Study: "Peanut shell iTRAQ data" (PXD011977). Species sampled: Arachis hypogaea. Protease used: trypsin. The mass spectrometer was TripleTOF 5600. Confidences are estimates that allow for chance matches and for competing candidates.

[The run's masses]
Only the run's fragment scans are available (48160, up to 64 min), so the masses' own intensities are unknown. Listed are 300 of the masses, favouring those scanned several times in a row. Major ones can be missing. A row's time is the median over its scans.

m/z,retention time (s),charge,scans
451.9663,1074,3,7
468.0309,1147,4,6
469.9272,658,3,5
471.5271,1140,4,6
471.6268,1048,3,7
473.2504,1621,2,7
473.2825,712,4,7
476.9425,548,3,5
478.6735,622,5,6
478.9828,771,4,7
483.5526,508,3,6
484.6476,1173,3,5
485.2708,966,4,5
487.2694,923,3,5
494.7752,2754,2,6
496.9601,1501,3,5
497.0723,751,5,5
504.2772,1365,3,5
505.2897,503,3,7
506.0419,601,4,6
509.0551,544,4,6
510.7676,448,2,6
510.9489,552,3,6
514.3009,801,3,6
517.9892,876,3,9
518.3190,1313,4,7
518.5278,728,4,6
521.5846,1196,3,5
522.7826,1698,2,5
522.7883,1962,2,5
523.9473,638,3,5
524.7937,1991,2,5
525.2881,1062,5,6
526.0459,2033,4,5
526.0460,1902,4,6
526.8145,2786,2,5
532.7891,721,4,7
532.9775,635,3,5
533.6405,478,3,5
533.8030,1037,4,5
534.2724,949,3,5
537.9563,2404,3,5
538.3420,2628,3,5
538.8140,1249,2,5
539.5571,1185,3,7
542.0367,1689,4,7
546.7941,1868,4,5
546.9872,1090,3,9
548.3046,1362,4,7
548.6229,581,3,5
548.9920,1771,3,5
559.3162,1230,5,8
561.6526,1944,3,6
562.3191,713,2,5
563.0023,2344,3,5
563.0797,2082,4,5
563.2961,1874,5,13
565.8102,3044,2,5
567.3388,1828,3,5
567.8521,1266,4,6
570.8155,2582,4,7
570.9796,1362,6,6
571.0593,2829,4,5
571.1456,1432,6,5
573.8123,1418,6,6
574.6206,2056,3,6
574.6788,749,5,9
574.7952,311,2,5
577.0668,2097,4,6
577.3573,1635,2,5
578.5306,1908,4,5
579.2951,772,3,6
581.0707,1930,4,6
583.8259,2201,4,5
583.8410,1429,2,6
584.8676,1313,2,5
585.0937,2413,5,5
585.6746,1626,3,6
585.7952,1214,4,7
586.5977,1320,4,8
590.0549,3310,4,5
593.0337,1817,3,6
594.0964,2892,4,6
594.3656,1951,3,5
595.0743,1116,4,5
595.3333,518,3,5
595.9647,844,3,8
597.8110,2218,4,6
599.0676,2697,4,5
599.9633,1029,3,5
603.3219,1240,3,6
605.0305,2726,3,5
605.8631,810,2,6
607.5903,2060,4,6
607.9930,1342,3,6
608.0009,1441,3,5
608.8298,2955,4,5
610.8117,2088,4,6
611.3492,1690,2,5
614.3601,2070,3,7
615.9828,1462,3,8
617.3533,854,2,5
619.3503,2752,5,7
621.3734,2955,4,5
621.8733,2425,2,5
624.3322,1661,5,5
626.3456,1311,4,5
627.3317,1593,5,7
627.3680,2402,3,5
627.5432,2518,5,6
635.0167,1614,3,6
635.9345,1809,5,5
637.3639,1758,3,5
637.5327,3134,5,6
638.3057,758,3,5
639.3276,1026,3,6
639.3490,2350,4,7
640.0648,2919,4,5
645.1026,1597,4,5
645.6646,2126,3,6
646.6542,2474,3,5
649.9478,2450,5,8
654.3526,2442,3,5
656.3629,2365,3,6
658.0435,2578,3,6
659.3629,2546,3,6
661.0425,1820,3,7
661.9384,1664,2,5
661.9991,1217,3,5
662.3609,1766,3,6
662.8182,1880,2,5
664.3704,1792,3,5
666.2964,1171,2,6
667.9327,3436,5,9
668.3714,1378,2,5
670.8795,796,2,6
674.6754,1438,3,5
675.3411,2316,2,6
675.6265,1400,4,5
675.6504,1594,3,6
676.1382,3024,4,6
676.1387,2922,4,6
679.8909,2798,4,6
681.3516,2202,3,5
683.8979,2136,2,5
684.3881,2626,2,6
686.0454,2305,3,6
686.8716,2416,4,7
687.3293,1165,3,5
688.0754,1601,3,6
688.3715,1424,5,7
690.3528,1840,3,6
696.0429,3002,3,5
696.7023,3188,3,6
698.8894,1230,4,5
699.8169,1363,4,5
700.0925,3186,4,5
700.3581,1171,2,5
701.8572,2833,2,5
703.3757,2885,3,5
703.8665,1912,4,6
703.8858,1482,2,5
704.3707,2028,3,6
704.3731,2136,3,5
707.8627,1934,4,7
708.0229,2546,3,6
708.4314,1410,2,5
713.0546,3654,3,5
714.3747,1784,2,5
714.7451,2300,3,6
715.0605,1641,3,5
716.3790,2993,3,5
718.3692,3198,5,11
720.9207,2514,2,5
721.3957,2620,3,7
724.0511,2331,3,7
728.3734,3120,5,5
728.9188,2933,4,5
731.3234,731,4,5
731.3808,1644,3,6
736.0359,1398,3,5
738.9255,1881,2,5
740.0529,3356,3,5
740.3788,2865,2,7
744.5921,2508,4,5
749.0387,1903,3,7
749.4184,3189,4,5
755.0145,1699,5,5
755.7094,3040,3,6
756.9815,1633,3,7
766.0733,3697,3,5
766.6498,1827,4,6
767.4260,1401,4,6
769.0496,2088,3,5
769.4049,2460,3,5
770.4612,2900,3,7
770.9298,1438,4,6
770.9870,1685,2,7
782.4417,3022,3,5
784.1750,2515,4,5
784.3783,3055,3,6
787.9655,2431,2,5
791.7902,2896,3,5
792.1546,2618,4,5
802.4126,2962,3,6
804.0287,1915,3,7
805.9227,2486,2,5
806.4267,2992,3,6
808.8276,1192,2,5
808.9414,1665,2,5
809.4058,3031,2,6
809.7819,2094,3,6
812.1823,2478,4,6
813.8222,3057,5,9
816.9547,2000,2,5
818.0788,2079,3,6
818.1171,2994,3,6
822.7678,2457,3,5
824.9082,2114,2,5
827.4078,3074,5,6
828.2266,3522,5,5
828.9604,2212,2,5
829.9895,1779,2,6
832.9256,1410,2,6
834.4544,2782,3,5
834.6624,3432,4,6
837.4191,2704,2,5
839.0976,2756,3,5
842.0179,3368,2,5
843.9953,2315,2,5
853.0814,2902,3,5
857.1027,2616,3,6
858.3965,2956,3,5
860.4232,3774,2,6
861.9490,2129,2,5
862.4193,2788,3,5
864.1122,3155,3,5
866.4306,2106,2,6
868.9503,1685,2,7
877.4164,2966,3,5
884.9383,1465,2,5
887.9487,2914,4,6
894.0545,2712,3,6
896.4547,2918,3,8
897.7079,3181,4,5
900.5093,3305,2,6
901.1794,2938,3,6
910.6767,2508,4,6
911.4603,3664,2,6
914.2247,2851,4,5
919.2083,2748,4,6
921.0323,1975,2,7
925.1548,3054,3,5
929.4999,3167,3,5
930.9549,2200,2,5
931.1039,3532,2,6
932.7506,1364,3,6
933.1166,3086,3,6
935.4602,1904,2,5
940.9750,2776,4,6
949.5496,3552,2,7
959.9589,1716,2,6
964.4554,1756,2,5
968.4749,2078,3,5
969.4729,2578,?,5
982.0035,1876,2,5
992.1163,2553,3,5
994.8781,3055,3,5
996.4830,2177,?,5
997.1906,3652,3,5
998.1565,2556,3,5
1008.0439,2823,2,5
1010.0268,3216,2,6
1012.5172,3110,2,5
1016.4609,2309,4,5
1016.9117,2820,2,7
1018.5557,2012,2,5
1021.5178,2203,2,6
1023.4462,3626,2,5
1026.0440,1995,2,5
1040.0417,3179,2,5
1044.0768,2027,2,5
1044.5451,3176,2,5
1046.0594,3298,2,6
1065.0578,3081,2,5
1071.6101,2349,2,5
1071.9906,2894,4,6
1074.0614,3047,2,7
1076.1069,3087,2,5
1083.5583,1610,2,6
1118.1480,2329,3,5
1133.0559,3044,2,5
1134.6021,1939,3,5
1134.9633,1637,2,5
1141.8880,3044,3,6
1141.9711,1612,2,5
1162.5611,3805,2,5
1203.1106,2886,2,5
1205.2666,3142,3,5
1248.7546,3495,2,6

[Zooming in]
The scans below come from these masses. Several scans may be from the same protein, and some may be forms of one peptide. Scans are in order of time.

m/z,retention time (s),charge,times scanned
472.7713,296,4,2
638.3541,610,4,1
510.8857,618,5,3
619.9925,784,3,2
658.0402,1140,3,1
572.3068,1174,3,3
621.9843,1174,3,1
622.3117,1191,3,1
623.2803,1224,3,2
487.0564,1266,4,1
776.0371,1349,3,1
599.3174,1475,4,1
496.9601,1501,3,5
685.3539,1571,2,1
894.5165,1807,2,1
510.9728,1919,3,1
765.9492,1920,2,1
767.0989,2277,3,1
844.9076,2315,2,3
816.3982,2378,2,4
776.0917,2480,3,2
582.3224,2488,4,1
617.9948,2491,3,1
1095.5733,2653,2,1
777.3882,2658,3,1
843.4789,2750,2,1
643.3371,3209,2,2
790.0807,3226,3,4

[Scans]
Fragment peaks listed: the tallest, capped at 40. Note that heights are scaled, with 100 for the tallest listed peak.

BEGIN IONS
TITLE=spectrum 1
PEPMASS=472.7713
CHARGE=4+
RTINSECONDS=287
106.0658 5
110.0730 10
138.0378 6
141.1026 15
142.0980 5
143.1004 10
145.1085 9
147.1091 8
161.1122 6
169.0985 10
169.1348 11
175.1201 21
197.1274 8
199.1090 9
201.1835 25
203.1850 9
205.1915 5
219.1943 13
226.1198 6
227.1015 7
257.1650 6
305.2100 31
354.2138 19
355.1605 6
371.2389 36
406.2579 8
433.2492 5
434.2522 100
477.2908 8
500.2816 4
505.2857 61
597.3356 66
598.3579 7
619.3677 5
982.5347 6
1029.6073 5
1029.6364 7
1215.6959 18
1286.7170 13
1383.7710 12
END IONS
Peak assignments:
| m/z | ion |
|---|---|
| 175.1201 | y1 |
| 371.2389 | y3 |
| 500.2816 | y4 |
| 597.3356 | y5 |
| 1029.6364 | y6 |
| 1215.6959 | y8 |
| 1286.7170 | y9 |
| 1383.7710 | y10 |
| 434.2522 | b1 |
| 505.2857 | b2 |
| 257.1650 | y2-NH3 |
| 354.2138 | y3-NH3 |
| 406.2579 | a1 |
| 477.2908 | a2 |
| 141.1026 | AP-CO internal |
| 169.0985 | AP internal |
| 169.1348 | PV-CO internal |
| 197.1274 | PV internal |
| 199.1090 | PE-CO internal |
| 226.1198 | PAG internal |
| 227.1015 | PE internal |
| 355.1605 | PAGE internal |
| 619.3677 | GEK(itraq8) internal |
| 305.2100 | cleaved tag |
Likeliest peptide: (itraq8)-EAPAGEK(itraq8)PEPVR (confidence 0.99)

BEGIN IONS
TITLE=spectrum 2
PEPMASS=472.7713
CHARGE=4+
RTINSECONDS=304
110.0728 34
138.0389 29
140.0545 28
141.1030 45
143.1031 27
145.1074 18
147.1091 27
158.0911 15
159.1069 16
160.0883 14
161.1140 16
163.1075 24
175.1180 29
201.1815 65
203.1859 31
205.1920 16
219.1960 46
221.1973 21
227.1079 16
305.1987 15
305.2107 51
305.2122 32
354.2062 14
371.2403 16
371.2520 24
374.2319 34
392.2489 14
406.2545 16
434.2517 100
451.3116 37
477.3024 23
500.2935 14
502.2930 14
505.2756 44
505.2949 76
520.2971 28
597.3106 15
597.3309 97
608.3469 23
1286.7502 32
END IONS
The same precursor as scan 1 and at about the same time. The peaks in common include scan 1's b1, b2, y1, y3 and y5.
Peak assignments:
| m/z | ion |
|---|---|
| 175.1180 | y1 |
| 371.2403 | y3 |
| 597.3309 | y5 |
| 608.3469 | y8^2 |
| 1286.7502 | y9 |
| 434.2517 | b1 |
| 505.2949 | b2 |
| 158.0911 | y1-NH3 |
| 354.2062 | y3-NH3 |
| 406.2545 | a1 |
| 477.3024 | a2 |
| 305.2107 | cleaved tag |
Likeliest peptide: (itraq8)-EAPAGEK(itraq8)PEPVR (confidence 0.99)

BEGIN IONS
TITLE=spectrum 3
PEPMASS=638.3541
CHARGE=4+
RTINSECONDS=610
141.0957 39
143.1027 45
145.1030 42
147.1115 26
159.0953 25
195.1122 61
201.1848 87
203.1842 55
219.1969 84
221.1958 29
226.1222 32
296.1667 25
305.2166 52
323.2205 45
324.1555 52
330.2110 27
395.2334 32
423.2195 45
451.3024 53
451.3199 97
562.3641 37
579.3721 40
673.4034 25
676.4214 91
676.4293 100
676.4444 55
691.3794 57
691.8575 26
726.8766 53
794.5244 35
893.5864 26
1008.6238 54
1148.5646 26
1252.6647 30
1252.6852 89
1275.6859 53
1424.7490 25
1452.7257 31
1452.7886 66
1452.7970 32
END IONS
Peak assignments:
| m/z | ion |
|---|---|
| 451.3199 | y1 |
| 579.3721 | y2 |
| 676.4293 | y3 |
| 794.5244 | b2 |
| 893.5864 | b3 |
| 1008.6238 | b4 |
| 1252.6852 | b6 |
| 691.3794 | b7^2 |
| 1452.7886 | b8 |
| 726.8766 | b8^2 |
| 330.2110 | y3-NH3^2 |
| 324.1555 | PPE internal |
| 423.2195 | PPEV internal |
Likeliest peptide: (itraq8)-GK(itraq8)VDEDEAPPEVPQK(itraq8) (confidence 0.99)

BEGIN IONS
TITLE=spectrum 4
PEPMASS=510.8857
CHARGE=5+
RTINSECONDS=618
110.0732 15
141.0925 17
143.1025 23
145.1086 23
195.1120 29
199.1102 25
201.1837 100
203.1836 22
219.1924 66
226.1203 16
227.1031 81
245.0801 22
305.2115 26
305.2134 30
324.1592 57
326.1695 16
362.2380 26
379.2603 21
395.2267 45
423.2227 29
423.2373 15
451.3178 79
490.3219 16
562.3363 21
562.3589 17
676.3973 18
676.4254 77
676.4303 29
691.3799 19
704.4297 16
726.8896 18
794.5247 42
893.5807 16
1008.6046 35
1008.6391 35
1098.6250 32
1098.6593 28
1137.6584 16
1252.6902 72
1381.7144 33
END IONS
Same neutral mass as scan 3, at another charge and at about the same time. The peaks in common include that scan's b2, b4, b6, b7^2, b8^2, y1 and y3.
Peak assignments:
| m/z | ion |
|---|---|
| 451.3178 | y1 |
| 676.4303 | y3 |
| 1098.6593 | y7 |
| 362.2380 | b1 |
| 794.5247 | b2 |
| 1008.6391 | b4 |
| 1137.6584 | b5 |
| 1252.6902 | b6 |
| 1381.7144 | b7 |
| 691.3799 | b7^2 |
| 726.8896 | b8^2 |
| 562.3589 | y2-NH3 |
| 326.1695 | PEV internal |
| 423.2227 | PPEV internal |
| 305.2115 | cleaved tag |
Likeliest peptide: (itraq8)-GK(itraq8)VDEDEAPPEVPQK(itraq8) (confidence 0.99)

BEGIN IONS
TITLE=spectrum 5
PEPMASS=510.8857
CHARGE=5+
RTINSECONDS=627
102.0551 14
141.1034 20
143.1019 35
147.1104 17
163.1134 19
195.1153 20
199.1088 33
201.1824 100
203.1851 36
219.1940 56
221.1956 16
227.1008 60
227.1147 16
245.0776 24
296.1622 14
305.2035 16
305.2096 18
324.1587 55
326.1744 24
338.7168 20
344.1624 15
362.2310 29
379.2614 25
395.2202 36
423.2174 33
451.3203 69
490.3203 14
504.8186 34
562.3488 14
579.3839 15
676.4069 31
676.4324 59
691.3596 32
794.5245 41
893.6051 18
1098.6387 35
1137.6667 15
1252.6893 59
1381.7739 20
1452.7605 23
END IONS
The same precursor as scan 4 and at about the same time. Shared peaks include that scan's b1, b2, b5, b6, y1, y3 and y7.
Peak assignments:
| m/z | ion |
|---|---|
| 451.3203 | y1 |
| 579.3839 | y2 |
| 676.4324 | y3 |
| 338.7168 | y3^2 |
| 1098.6387 | y7 |
| 362.2310 | b1 |
| 794.5245 | b2 |
| 893.6051 | b3 |
| 504.8186 | b4^2 |
| 1137.6667 | b5 |
| 1252.6893 | b6 |
| 1452.7605 | b8 |
| 562.3488 | y2-NH3 |
| 102.0551 | Imm-E |
| 305.2096 | cleaved tag |
Likeliest peptide: (itraq8)-GK(itraq8)VDEDEAPPEVPQK(itraq8) (confidence 0.99)

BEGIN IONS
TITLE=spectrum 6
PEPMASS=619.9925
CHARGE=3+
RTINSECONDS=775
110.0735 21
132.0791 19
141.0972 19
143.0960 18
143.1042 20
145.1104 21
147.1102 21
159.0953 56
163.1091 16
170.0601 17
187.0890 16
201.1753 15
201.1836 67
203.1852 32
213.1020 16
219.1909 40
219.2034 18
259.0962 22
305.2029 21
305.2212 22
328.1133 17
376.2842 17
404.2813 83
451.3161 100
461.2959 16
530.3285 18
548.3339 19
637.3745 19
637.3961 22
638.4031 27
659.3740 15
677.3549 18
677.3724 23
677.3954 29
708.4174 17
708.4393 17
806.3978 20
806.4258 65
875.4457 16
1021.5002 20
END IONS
Peak assignments:
| m/z | ion |
|---|---|
| 451.3161 | y1 |
| 637.3961 | y2 |
| 708.4393 | y3 |
| 404.2813 | b1 |
| 461.2959 | b2 |
| 548.3339 | b3 |
| 677.3724 | b4 |
| 806.4258 | b5 |
| 1021.5002 | b7 |
| 530.3285 | b3-H2O |
| 659.3740 | b4-H2O |
| 875.4457 | b6-H2O |
| 376.2842 | a1 |
Likeliest peptide: (itraq8)-VGSEESQEAWK(itraq8) (confidence 0.99)

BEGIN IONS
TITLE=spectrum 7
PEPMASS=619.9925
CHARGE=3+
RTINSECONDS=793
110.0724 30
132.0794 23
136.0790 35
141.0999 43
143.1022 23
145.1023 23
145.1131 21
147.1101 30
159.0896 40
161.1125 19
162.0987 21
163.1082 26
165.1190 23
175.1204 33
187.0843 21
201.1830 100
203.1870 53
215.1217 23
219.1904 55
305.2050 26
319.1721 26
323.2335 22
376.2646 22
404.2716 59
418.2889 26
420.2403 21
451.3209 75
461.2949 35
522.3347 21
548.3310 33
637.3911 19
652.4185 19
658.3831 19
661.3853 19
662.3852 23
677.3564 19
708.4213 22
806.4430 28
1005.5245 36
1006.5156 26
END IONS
The same precursor as scan 6 and at about the same time. Recurring here: scan 6's b1, b2, b3, y1 and y2.
Peak assignments:
| m/z | ion |
|---|---|
| 451.3209 | y1 |
| 637.3911 | y2 |
| 708.4213 | y3 |
| 404.2716 | b1 |
| 461.2949 | b2 |
| 548.3310 | b3 |
| 159.0896 | Imm-W |
Likeliest peptide: (itraq8)-VGSEESQEAWK(itraq8) (confidence 0.99)

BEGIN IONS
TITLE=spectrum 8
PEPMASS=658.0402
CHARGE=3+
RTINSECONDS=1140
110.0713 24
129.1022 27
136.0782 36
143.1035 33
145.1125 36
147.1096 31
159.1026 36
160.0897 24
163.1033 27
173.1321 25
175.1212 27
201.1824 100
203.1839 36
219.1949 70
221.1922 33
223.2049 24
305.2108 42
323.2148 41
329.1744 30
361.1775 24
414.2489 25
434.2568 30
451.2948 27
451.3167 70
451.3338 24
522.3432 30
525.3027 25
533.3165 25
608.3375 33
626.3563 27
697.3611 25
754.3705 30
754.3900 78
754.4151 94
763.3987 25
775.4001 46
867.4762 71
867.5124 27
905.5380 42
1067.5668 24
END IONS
Peak assignments:
| m/z | ion |
|---|---|
| 451.3167 | y1 |
| 905.5380 | y6 |
| 525.3027 | b2 |
| 626.3563 | b3 |
| 754.4151 | b5 |
| 867.4762 | b6 |
| 608.3375 | b3-H2O |
| 136.0782 | Imm-Y |
Likeliest peptide: (itraq8)-YGTAGLLSPGTQAK(itraq8) (confidence 0.90)

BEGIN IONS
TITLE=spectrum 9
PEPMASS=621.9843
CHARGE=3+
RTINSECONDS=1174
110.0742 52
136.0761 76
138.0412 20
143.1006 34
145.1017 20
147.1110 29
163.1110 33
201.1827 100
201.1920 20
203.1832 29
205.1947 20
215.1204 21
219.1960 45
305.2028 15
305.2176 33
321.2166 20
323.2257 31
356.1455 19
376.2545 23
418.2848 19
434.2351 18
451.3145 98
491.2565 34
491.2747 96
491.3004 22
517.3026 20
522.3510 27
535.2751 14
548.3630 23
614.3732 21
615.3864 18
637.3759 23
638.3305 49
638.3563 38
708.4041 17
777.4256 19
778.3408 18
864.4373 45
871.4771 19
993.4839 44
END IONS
Peak assignments:
| m/z | ion |
|---|---|
| 451.3145 | y1 |
| 522.3510 | y2 |
| 637.3759 | y3 |
| 871.4771 | y5 |
| 376.2545 | b1 |
| 491.2747 | b2 |
| 638.3563 | b3 |
| 864.4373 | b5 |
| 993.4839 | b6 |
| 356.1455 | PEE internal |
| 136.0761 | Imm-Y |
Likeliest peptide: (itraq8)-ADFPEEYADAK(itraq8) (confidence 0.99)

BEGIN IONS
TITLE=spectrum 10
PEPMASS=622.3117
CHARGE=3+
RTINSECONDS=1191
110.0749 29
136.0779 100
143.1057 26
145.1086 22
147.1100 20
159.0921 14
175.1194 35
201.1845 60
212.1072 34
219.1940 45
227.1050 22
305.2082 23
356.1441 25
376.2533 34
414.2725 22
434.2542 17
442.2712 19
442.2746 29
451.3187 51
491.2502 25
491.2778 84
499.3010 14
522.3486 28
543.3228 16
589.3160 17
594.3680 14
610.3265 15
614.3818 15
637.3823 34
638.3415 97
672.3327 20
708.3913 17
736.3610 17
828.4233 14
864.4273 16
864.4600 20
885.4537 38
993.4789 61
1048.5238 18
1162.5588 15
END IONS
Peak assignments:
| m/z | ion |
|---|---|
| 451.3187 | y1 |
| 522.3486 | y2 |
| 637.3823 | y3 |
| 376.2533 | b1 |
| 491.2778 | b2 |
| 638.3415 | b3 |
| 864.4273 | b5 |
| 993.4789 | b6 |
| 736.3610 | y10-NH3^2 |
| 356.1441 | PEE internal |
| 136.0779 | Imm-Y |
Likeliest peptide: (itraq8)-ADFPEEYADAK(itraq8) as its M+1 isotope (confidence 0.99)

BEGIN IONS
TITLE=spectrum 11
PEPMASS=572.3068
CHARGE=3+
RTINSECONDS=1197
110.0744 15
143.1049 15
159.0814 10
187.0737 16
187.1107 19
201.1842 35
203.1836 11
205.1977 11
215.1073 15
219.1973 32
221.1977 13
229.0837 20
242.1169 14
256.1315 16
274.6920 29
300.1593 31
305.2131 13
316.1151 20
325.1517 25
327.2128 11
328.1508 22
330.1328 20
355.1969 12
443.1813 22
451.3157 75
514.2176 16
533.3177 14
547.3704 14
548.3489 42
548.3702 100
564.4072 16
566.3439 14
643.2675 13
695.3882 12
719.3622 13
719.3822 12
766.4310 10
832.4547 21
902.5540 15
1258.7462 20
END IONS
Peak assignments:
| m/z | ion |
|---|---|
| 451.3157 | y1 |
| 548.3702 | y2 |
| 274.6920 | y2^2 |
| 902.5540 | y6 |
| 229.0837 | b2 |
| 328.1508 | b3 |
| 443.1813 | b4 |
| 514.2176 | b5 |
| 643.2675 | b6 |
| 300.1593 | a3 |
| 187.0737 | DA internal |
| 256.1315 | PTG internal |
| 316.1151 | DAE internal |
| 330.1328 | DVD internal |
| 355.1969 | PTGV internal |
| 305.2131 | cleaved tag |
Likeliest peptide: (ac)-ADVDAEVAPTGVPK(itraq8) (confidence 0.99)

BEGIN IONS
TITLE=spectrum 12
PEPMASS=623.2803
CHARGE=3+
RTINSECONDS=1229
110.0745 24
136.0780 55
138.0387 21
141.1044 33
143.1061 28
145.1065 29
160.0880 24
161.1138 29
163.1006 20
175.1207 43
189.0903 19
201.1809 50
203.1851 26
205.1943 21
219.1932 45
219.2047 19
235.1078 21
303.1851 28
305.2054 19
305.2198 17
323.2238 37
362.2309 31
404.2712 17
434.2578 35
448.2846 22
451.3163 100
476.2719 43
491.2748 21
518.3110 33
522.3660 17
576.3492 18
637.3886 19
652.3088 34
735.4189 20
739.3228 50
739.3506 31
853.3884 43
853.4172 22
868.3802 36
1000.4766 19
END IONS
Peak assignments:
| m/z | ion |
|---|---|
| 175.1207 | y1 |
| 652.3088 | y5 |
| 739.3506 | y6 |
| 868.3802 | y7 |
| 362.2309 | b1 |
| 476.2719 | b2 |
| 853.3884 | b5 |
| 1000.4766 | b6 |
| 448.2846 | a2 |
| 136.0780 | Imm-Y |
Likeliest peptide: (itraq8)-GNFDDFESGYEQR (confidence 0.99)

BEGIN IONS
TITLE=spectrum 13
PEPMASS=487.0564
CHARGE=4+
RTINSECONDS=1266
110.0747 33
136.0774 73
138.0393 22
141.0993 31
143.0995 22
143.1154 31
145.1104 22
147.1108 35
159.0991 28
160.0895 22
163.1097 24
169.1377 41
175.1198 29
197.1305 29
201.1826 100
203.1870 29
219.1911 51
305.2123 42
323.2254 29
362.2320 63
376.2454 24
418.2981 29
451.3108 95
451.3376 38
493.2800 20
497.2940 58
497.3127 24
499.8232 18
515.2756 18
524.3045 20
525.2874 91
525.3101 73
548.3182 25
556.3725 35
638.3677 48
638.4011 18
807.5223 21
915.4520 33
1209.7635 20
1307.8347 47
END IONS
Peak assignments:
| m/z | ion |
|---|---|
| 451.3108 | y1 |
| 499.8232 | y3^2 |
| 556.3725 | y4^2 |
| 1307.8347 | y6 |
| 362.2320 | b1 |
| 525.2874 | b2 |
| 638.3677 | b3 |
| 497.2940 | a2 |
| 136.0774 | Imm-Y |
| 305.2123 | cleaved tag |
Likeliest peptide: (itraq8)-GYLPVLDK(itraq8)K(itraq8) (confidence 0.99)

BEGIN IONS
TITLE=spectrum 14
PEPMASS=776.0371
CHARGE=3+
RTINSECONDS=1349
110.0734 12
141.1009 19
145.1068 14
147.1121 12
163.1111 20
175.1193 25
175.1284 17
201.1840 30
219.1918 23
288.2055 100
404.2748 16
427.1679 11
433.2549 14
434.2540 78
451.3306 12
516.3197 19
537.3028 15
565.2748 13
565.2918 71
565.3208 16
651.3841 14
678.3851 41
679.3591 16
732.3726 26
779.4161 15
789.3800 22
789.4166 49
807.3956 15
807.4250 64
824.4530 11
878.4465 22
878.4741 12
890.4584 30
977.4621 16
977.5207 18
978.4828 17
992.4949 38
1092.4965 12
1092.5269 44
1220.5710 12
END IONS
Peak assignments:
| m/z | ion |
|---|---|
| 175.1193 | y1 |
| 288.2055 | y2 |
| 516.3197 | y4 |
| 789.4166 | y7 |
| 890.4584 | y8 |
| 1092.5269 | y10 |
| 1220.5710 | y11 |
| 434.2540 | b1 |
| 565.2918 | b2 |
| 678.3851 | b3 |
| 807.4250 | b4 |
| 878.4465 | b5 |
| 992.4949 | b6 |
| 537.3028 | a2 |
Likeliest peptide: (itraq8)-EMLEANNQDSTGSELDLR (confidence 0.99)

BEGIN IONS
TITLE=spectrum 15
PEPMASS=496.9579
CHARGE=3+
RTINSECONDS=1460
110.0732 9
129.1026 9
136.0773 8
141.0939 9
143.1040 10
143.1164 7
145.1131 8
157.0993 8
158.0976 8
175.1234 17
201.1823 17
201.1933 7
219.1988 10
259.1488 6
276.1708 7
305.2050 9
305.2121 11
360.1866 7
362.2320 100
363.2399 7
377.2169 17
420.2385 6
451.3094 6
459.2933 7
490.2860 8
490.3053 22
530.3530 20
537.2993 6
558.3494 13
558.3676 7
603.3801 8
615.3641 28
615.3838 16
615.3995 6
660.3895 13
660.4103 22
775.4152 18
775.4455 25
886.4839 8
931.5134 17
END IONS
Peak assignments:
| m/z | ion |
|---|---|
| 175.1234 | y1 |
| 276.1708 | y2 |
| 377.2169 | y3 |
| 490.3053 | y4 |
| 603.3801 | y5 |
| 660.4103 | y6 |
| 775.4455 | y7 |
| 931.5134 | y9 |
| 362.2320 | b1 |
| 459.2933 | b2 |
| 558.3494 | b3 |
| 615.3838 | b4 |
| 886.4839 | b7 |
| 360.1866 | y3-NH3 |
| 530.3530 | a3 |
| 129.1026 | VG-CO internal |
| 157.0993 | VG internal |
Likeliest peptide: (itraq8)-GPVGVDGLLTTR (confidence 0.99)

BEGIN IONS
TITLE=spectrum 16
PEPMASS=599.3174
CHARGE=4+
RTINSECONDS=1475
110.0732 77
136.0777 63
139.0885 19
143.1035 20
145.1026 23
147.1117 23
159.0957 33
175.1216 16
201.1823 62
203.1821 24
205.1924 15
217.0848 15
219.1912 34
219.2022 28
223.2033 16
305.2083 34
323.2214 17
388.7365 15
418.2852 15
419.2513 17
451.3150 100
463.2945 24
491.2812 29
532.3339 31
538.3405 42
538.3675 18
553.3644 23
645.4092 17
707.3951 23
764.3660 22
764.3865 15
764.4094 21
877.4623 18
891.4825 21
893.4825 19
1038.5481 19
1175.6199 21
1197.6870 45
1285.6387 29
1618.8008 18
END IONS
Peak assignments:
| m/z | ion |
|---|---|
| 451.3150 | y1 |
| 538.3405 | y2 |
| 388.7365 | y4^2 |
| 891.4825 | y5 |
| 1038.5481 | y6 |
| 1175.6199 | y7 |
| 764.3865 | b4 |
| 877.4623 | b5 |
| 1618.8008 | b11 |
| 1285.6387 | y8-H2O |
| 463.2945 | a1 |
| 110.0732 | Imm-H |
Likeliest peptide: (itraq8)-WTDGLTLQHFDTHSK(itraq8) (confidence 0.99)

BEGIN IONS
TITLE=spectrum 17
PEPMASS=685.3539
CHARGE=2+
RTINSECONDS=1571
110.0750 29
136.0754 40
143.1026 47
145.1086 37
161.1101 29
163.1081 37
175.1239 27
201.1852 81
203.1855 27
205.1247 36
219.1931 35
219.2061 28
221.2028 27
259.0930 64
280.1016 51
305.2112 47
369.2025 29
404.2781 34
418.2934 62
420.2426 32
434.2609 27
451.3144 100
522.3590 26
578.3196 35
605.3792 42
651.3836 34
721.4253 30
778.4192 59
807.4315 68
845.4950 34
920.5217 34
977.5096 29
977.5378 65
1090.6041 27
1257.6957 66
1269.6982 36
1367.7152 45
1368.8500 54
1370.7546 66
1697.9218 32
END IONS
Peak assignments:
| m/z | ion |
|---|---|
| 280.1016 | y2 |
| 418.2934 | b1 |
| 578.3196 | b2 |
| 807.4315 | b4 |
| 920.5217 | b5 |
| 977.5378 | b6 |
| 1090.6041 | b7 |
| 651.3836 | a3 |
| 305.2112 | cleaved tag |
Likeliest peptide: (itraq8)-IC(cam)TQIGLC(cam)T (confidence 0.99)

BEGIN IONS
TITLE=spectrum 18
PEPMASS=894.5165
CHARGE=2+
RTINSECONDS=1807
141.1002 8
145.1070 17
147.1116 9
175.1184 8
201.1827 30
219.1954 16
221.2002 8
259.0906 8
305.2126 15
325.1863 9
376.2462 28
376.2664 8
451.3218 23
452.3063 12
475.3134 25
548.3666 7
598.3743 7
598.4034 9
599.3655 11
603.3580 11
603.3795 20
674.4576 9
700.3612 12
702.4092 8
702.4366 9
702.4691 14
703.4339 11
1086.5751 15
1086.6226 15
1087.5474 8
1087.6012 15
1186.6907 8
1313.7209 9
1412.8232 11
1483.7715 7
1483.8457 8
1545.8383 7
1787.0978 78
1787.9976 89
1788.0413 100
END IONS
Peak assignments:
| m/z | ion |
|---|---|
| 451.3218 | y1 |
| 1086.6226 | y6 |
| 1313.7209 | y8 |
| 1412.8232 | y9 |
| 376.2462 | b1 |
| 475.3134 | b2 |
| 603.3795 | b3 |
| 702.4366 | b4 |
| 1788.0413 | parent |
| 305.2126 | cleaved tag |
Likeliest peptide: (itraq8)-AVQVPIYDFK(itraq8) (confidence 0.99)

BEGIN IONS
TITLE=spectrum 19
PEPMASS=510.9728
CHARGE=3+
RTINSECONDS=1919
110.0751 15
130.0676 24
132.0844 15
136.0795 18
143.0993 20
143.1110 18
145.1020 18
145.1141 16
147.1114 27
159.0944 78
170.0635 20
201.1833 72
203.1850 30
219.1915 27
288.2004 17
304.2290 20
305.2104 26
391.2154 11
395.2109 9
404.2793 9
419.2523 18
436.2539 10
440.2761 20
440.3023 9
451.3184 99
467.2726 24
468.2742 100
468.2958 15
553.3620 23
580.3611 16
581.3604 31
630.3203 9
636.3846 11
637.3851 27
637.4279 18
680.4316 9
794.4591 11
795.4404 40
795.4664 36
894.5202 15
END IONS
Peak assignments:
| m/z | ion |
|---|---|
| 451.3184 | y1 |
| 637.3851 | y2 |
| 468.2742 | b1 |
| 581.3604 | b2 |
| 680.4316 | b3 |
| 795.4664 | b4 |
| 894.5202 | b5 |
| 467.2726 | y5-NH3^2 |
| 440.2761 | a1 |
| 553.3620 | a2 |
| 159.0944 | Imm-W |
| 305.2104 | cleaved tag |
Likeliest peptide: (itraq8)-YLVDVWK(itraq8) (confidence 0.50); else (itraq8)-YIVDVWK(itraq8) (confidence 0.50)
Leucine and isoleucine cannot be told apart here.

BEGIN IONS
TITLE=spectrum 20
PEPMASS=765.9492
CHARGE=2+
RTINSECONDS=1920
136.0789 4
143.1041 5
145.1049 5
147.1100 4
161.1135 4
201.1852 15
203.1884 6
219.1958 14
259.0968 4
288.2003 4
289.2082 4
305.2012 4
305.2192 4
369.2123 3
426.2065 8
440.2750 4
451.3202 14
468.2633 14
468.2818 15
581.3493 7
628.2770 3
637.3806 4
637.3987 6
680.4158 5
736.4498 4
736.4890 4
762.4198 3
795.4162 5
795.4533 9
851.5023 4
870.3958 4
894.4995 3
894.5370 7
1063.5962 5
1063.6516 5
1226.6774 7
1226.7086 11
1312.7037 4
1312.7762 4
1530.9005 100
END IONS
Peak assignments:
| m/z | ion |
|---|---|
| 451.3202 | y1 |
| 637.3987 | y2 |
| 851.5023 | y4 |
| 1063.6516 | y6 |
| 468.2818 | b1 |
| 581.3493 | b2 |
| 680.4158 | b3 |
| 795.4533 | b4 |
| 894.5370 | b5 |
| 440.2750 | a1 |
Likeliest peptide: (itraq8)-YLVDVWK(itraq8) (confidence 0.50); else (itraq8)-YIVDVWK(itraq8) (confidence 0.50)
Leucine and isoleucine cannot be told apart here.

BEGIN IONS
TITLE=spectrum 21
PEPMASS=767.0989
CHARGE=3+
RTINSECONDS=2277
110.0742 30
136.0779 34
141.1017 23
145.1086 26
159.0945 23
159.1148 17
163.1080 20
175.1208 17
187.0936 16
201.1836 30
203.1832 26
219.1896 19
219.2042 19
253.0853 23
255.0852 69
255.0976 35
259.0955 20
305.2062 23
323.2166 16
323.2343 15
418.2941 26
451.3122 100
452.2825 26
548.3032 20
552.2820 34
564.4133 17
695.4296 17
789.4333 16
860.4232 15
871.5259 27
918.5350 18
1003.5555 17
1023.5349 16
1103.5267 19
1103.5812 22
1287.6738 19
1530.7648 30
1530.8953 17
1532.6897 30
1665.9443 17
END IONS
Peak assignments:
| m/z | ion |
|---|---|
| 451.3122 | y1 |
| 564.4133 | y2 |
| 871.5259 | y5 |
| 548.3032 | b2 |
| 789.4333 | b4 |
| 1103.5812 | b7 |
| 136.0779 | Imm-Y |
Likeliest peptide: (itraq8)-ENLQENALLVGSYLK(itraq8) (confidence 0.90)

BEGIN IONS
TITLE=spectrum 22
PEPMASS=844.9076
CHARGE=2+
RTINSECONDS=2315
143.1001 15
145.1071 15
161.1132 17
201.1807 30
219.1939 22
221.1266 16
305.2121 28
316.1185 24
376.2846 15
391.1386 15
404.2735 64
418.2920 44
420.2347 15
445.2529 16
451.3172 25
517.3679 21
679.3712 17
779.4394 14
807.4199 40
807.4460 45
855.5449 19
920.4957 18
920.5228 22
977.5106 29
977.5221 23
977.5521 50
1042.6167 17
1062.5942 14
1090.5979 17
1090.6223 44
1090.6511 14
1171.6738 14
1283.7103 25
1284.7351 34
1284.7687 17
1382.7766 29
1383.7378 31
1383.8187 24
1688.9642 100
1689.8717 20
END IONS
Compared with scan 17, this peptide measures about 319.11 Da heavier. Shared peaks include that scan's b1, b4, b5, b6 and b7.
Peak assignments:
| m/z | ion |
|---|---|
| 418.2920 | b1 |
| 679.3712 | b3 |
| 807.4460 | b4 |
| 920.5228 | b5 |
| 977.5521 | b6 |
| 1090.6223 | b7 |
| 779.4394 | a4 |
| 305.2121 | cleaved tag |
Likeliest peptide: (itraq8)-IC(cam)TQIGLC(cam)TFDG (confidence 0.99)

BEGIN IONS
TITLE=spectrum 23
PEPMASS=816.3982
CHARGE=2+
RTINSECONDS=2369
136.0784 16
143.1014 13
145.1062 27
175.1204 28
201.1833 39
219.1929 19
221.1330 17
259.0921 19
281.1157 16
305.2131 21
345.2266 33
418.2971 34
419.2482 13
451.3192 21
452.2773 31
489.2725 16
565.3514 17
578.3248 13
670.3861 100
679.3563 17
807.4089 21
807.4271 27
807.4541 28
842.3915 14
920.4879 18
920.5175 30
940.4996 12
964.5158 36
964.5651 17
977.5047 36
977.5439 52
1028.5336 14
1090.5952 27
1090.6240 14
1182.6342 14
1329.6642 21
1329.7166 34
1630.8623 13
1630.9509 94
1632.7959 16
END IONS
Against scan 22, the neutral mass is about 57.02 Da lighter. Shared peaks include scan 22's b1, b4, b5, b6 and b7.
Peak assignments:
| m/z | ion |
|---|---|
| 281.1157 | y2 |
| 418.2971 | b1 |
| 578.3248 | b2 |
| 807.4271 | b4 |
| 920.5175 | b5 |
| 977.5439 | b6 |
| 1090.6240 | b7 |
| 807.4089 | parent-H2O^2 |
| 305.2131 | cleaved tag |
Likeliest peptide: (itraq8)-IC(cam)TQIGLC(cam)TFD (confidence 0.99)

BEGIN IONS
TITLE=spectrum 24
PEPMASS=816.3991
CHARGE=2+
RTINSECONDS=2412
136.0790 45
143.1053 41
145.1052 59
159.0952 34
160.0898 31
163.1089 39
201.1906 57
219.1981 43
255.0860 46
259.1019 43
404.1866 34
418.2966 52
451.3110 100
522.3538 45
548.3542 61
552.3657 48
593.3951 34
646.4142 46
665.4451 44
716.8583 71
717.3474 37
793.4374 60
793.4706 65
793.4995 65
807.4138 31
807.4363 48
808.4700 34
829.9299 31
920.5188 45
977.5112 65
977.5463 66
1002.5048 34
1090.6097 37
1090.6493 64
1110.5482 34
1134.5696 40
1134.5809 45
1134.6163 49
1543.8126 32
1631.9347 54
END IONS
The same precursor as scan 23. Shared peaks include that scan's b1, b4, b5, b6 and b7.
Peak assignments:
| m/z | ion |
|---|---|
| 418.2966 | b1 |
| 807.4363 | b4 |
| 920.5188 | b5 |
| 977.5463 | b6 |
| 1090.6097 | b7 |
| 807.4138 | parent-H2O^2 |
Likeliest peptide: (itraq8)-IC(cam)TQIGLC(cam)TFD (confidence 0.75); else none of these (confidence 0.25)

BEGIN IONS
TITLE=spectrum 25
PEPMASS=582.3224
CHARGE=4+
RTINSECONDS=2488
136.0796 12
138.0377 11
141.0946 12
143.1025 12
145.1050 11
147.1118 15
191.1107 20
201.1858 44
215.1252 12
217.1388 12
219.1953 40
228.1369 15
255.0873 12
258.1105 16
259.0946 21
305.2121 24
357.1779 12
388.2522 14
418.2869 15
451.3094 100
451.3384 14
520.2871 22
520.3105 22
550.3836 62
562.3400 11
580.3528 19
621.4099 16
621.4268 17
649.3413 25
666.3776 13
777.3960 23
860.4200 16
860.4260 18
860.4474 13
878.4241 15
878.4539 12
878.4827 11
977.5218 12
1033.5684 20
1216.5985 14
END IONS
Peak assignments:
| m/z | ion |
|---|---|
| 451.3094 | y1 |
| 550.3836 | y2 |
| 621.4268 | y3 |
| 520.3105 | b2 |
| 649.3413 | b3 |
| 777.3960 | b4 |
| 878.4539 | b5 |
| 977.5218 | b6 |
| 666.3776 | y9-H2O^2 |
| 860.4474 | b5-H2O |
| 1216.5985 | b8-H2O |
| 357.1779 | VQE internal |
| 305.2121 | cleaved tag |
Likeliest peptide: (itraq8)-TNEQTVQEMLNLAVK(itraq8) (confidence 0.99)

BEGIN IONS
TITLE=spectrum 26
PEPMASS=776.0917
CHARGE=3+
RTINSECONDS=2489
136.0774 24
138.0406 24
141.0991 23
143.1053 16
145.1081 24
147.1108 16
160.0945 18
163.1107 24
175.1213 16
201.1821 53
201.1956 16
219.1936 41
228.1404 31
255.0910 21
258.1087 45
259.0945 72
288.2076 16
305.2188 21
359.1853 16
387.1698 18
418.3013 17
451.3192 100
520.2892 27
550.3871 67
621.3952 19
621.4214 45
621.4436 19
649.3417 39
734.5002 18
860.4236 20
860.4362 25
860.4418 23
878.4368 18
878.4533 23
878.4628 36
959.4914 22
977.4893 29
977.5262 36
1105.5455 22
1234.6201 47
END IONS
Same neutral mass as scan 25, in a different charge state and at about the same time. Shared peaks include scan 25's b3, b5, b6, y1, y2 and y3.
Peak assignments:
| m/z | ion |
|---|---|
| 451.3192 | y1 |
| 550.3871 | y2 |
| 621.4214 | y3 |
| 734.5002 | y4 |
| 649.3417 | b3 |
| 878.4533 | b5 |
| 977.5262 | b6 |
| 1234.6201 | b8 |
| 860.4418 | b5-H2O |
| 959.4914 | b6-H2O |
Likeliest peptide: (itraq8)-TNEQTVQEMLNLAVK(itraq8) (confidence 0.99)

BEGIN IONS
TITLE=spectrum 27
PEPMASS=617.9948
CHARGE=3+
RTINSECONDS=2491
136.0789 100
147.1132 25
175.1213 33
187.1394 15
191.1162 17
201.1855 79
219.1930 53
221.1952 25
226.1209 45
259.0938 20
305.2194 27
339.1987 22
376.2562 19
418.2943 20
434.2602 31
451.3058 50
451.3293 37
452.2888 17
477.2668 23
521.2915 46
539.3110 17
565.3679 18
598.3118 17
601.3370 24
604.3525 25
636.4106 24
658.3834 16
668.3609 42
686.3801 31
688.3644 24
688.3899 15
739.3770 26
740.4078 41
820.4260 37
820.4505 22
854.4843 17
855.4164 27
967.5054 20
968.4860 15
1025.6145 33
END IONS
Peak assignments:
| m/z | ion |
|---|---|
| 175.1213 | y1 |
| 601.3370 | y5 |
| 688.3644 | y6 |
| 452.2888 | b1 |
| 539.3110 | b2 |
| 686.3801 | b3 |
| 668.3609 | b3-H2O |
| 658.3834 | a3 |
Likeliest peptide: (itraq8)-FSFLSNYSNAIQR as its M+1 isotope (confidence 0.95)

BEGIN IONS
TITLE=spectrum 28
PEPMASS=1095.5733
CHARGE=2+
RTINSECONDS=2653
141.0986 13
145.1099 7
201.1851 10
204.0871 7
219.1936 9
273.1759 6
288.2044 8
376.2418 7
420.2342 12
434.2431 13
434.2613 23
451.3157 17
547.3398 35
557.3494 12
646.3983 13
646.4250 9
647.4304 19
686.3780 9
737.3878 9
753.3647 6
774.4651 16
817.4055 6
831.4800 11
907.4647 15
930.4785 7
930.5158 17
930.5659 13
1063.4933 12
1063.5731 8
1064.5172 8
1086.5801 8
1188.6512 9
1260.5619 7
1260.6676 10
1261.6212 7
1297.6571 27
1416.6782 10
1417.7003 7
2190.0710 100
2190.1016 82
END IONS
Peak assignments:
| m/z | ion |
|---|---|
| 557.3494 | y5 |
| 686.3780 | y6 |
| 930.5158 | y8 |
| 434.2613 | b1 |
| 547.3398 | b2 |
| 646.3983 | b3 |
| 774.4651 | b4 |
| 831.4800 | b5 |
| 930.5659 | b6 |
| 1260.6676 | b9 |
| 1086.5801 | parent-H2O^2 |
Likeliest peptide: (itraq8)-EIVQGVSQDMLETALPR (confidence 0.99)

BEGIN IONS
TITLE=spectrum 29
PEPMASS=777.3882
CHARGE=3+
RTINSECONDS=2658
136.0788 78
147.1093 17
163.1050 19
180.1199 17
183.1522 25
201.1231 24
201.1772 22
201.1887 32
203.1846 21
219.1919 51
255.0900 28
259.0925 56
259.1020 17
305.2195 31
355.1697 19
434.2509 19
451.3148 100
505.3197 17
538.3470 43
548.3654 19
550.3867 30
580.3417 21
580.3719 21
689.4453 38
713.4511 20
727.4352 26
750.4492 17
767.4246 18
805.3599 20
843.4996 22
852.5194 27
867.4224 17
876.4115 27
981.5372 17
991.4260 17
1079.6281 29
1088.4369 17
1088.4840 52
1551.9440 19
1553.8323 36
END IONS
Peak assignments:
| m/z | ion |
|---|---|
| 805.3599 | y7 |
| 876.4115 | y8 |
| 991.4260 | y9 |
| 1088.4840 | y10 |
| 689.4453 | b4 |
| 852.5194 | b5 |
| 1079.6281 | b7 |
Likeliest peptide: (itraq8)-IISAYLNYPDAAEEDVSR (confidence 0.90)

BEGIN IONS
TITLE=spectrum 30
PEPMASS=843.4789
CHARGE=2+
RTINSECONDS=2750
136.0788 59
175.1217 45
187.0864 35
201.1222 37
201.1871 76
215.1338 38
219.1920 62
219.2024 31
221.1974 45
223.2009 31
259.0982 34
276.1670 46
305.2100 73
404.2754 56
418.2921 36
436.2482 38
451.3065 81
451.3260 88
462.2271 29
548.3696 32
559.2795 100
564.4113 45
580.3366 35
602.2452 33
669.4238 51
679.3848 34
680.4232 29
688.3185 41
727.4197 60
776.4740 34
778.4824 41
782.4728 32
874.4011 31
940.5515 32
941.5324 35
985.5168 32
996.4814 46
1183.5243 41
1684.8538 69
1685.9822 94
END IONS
Peak assignments: no ion series assigned
Likeliest peptide: not identified

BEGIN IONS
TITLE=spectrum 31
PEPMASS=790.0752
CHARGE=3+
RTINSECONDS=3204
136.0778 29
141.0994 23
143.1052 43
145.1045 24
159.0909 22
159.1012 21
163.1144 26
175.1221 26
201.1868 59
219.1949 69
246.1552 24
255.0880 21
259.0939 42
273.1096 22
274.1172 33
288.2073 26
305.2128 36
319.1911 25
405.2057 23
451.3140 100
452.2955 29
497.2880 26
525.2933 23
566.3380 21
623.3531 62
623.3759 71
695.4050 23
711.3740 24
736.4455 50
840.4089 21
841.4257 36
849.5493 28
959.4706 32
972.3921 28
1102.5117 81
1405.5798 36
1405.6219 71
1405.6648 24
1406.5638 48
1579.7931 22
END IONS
Peak assignments:
| m/z | ion |
|---|---|
| 451.3140 | y1 |
| 566.3380 | y2 |
| 623.3759 | y3 |
| 736.4455 | y4 |
| 849.5493 | y5 |
| 525.2933 | b2 |
| 711.3740 | b3 |
| 840.4089 | b4 |
| 1102.5117 | b6 |
| 1405.6219 | b9 |
| 136.0778 | Imm-Y |
| 159.0909 | Imm-W |
| 305.2128 | cleaved tag |
Likeliest peptide: (itraq8)-GYWEFDMGDILIGDK(itraq8) as its M+1 isotope (confidence 0.99)

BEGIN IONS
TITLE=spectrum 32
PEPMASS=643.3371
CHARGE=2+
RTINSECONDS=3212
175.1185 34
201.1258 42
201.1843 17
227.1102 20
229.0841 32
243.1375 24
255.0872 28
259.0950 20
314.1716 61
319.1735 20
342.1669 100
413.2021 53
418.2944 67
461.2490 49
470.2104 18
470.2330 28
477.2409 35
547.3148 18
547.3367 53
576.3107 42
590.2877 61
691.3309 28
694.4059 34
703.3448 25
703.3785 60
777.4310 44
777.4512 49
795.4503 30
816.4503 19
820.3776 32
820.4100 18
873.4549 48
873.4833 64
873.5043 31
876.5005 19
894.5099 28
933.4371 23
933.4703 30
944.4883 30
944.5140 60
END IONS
Peak assignments:
| m/z | ion |
|---|---|
| 175.1185 | y1 |
| 319.1735 | y3 |
| 461.2490 | y5 |
| 590.2877 | y6 |
| 703.3785 | y7 |
| 816.4503 | y8 |
| 873.4833 | y9 |
| 944.5140 | y10 |
| 229.0841 | b2 |
| 342.1669 | b3 |
| 413.2021 | b4 |
| 470.2330 | b5 |
| 314.1716 | a3 |
Likeliest peptide: (ac)-ADIAGLLEAAGSR (confidence 0.99)

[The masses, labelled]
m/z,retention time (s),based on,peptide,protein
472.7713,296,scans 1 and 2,(itraq8)-EAPAGEK(itraq8)PEPVR,40S ribosomal protein S15 (A0A445A988)
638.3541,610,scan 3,(itraq8)-GK(itraq8)VDEDEAPPEVPQK(itraq8),ABC transporter domain-containing protein (A0A445AU38)
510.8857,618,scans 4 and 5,(itraq8)-GK(itraq8)VDEDEAPPEVPQK(itraq8),ABC transporter domain-containing protein (A0A445AU38)
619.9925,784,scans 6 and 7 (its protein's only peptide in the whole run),(itraq8)-VGSEESQEAWK(itraq8),Protein FATTY ACID EXPORT 3 (A0A445DEH9) (rests on one peptide)
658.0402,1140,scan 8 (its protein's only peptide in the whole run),(itraq8)-YGTAGLLSPGTQAK(itraq8),4-coumarate--CoA ligase-like (A0A445EJ09) (rests on one peptide)
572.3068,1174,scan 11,(ac)-ADVDAEVAPTGVPK(itraq8),40S ribosomal protein S15 (A0A445A988)
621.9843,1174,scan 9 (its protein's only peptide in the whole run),(itraq8)-ADFPEEYADAK(itraq8),YTH domain-containing protein (A0A445DS24) (rests on one peptide)
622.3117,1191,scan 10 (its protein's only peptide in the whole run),(itraq8)-ADFPEEYADAK(itraq8) as its M+1 isotope,YTH domain-containing protein (A0A445DS24) (rests on one peptide)
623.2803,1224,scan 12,(itraq8)-GNFDDFESGYEQR,ABC transporter domain-containing protein (A0A445AU38)
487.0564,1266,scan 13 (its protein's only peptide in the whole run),(itraq8)-GYLPVLDK(itraq8)K(itraq8),PsbP C-terminal domain-containing protein (A0A445DAB3) (rests on one peptide)
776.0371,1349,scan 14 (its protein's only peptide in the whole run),(itraq8)-EMLEANNQDSTGSELDLR,Poly [ADP-ribose] polymerase (A0A445CK95) (rests on one peptide)
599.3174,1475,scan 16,(itraq8)-WTDGLTLQHFDTHSK(itraq8),MPN domain-containing protein (A0A445BC64)
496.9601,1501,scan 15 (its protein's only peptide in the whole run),(itraq8)-GPVGVDGLLTTR,Delta-1-pyrroline-5-carboxylate synthase (A0A445DQM8) (rests on one peptide)
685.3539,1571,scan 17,(itraq8)-IC(cam)TQIGLC(cam)T,Aspartic proteinase (A0A445EL42)
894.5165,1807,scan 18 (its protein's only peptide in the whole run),(itraq8)-AVQVPIYDFK(itraq8),CYTH domain-containing protein (A0A445AZ07) (rests on one peptide)
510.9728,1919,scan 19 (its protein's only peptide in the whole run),(itraq8)-YLVDVWK(itraq8) (I or L uncertain),Uncharacterized protein (A0A445DCD9) (rests on one peptide)
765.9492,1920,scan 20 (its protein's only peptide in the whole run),(itraq8)-YLVDVWK(itraq8) (I or L uncertain),Uncharacterized protein (A0A445DCD9) (rests on one peptide)
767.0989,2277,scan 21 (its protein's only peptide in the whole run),(itraq8)-ENLQENALLVGSYLK(itraq8),alanine--glyoxylate transaminase (A0A445DER2) (rests on one peptide)
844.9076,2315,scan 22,(itraq8)-IC(cam)TQIGLC(cam)TFDG,Aspartic proteinase (A0A445EL42)
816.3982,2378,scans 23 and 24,(itraq8)-IC(cam)TQIGLC(cam)TFD,Aspartic proteinase (A0A445EL42)
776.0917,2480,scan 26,(itraq8)-TNEQTVQEMLNLAVK(itraq8),MPN domain-containing protein (A0A445BC64)
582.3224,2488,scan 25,(itraq8)-TNEQTVQEMLNLAVK(itraq8),MPN domain-containing protein (A0A445BC64)
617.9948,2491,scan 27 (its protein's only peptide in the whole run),(itraq8)-FSFLSNYSNAIQR as its M+1 isotope,"Succinate dehydrogenase subunit 6, mitochondrial (A0A444ZJ86) (rests on one peptide)"
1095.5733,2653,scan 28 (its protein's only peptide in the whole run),(itraq8)-EIVQGVSQDMLETALPR,G-patch domain-containing protein (A0A6B9V783) (rests on one peptide)
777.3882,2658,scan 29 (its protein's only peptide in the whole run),(itraq8)-IISAYLNYPDAAEEDVSR,Uncharacterized protein (A0A445DKS0) (rests on one peptide)
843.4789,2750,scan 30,unassigned,-
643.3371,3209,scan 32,(ac)-ADIAGLLEAAGSR,non-specific serine/threonine protein kinase (A0A444Y3Z4)
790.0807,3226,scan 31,(itraq8)-GYWEFDMGDILIGDK(itraq8) as its M+1 isotope,Aspartic proteinase (A0A445EL42)

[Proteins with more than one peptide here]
- Scans 1, 2 and 11: 2 peptides of 40S ribosomal protein S15 (Ahy_A02g008886, A0A445A988). These scans cover residues 2-15 and 73-84 of its 152 residues.
- Scans 3, 4, 5 and 12: 2 peptides of ABC transporter domain-containing protein (Ahy_B01g054655, A0A445AU38). These scans cover residues 427-439 and 490-504 of its 752 residues.
- Scans 16, 25 and 26: 2 peptides of MPN domain-containing protein (Ahy_A10g051264, A0A445BC64). These scans cover residues 246-275 of its 330 residues.
- Scans 17, 22, 23 and 31: 4 peptides of Aspartic proteinase (Ahy_A01g000771, A0A445EL42). These scans cover residues 311-325 and 393-404 of its 556 residues. Scan 24 may belong here too.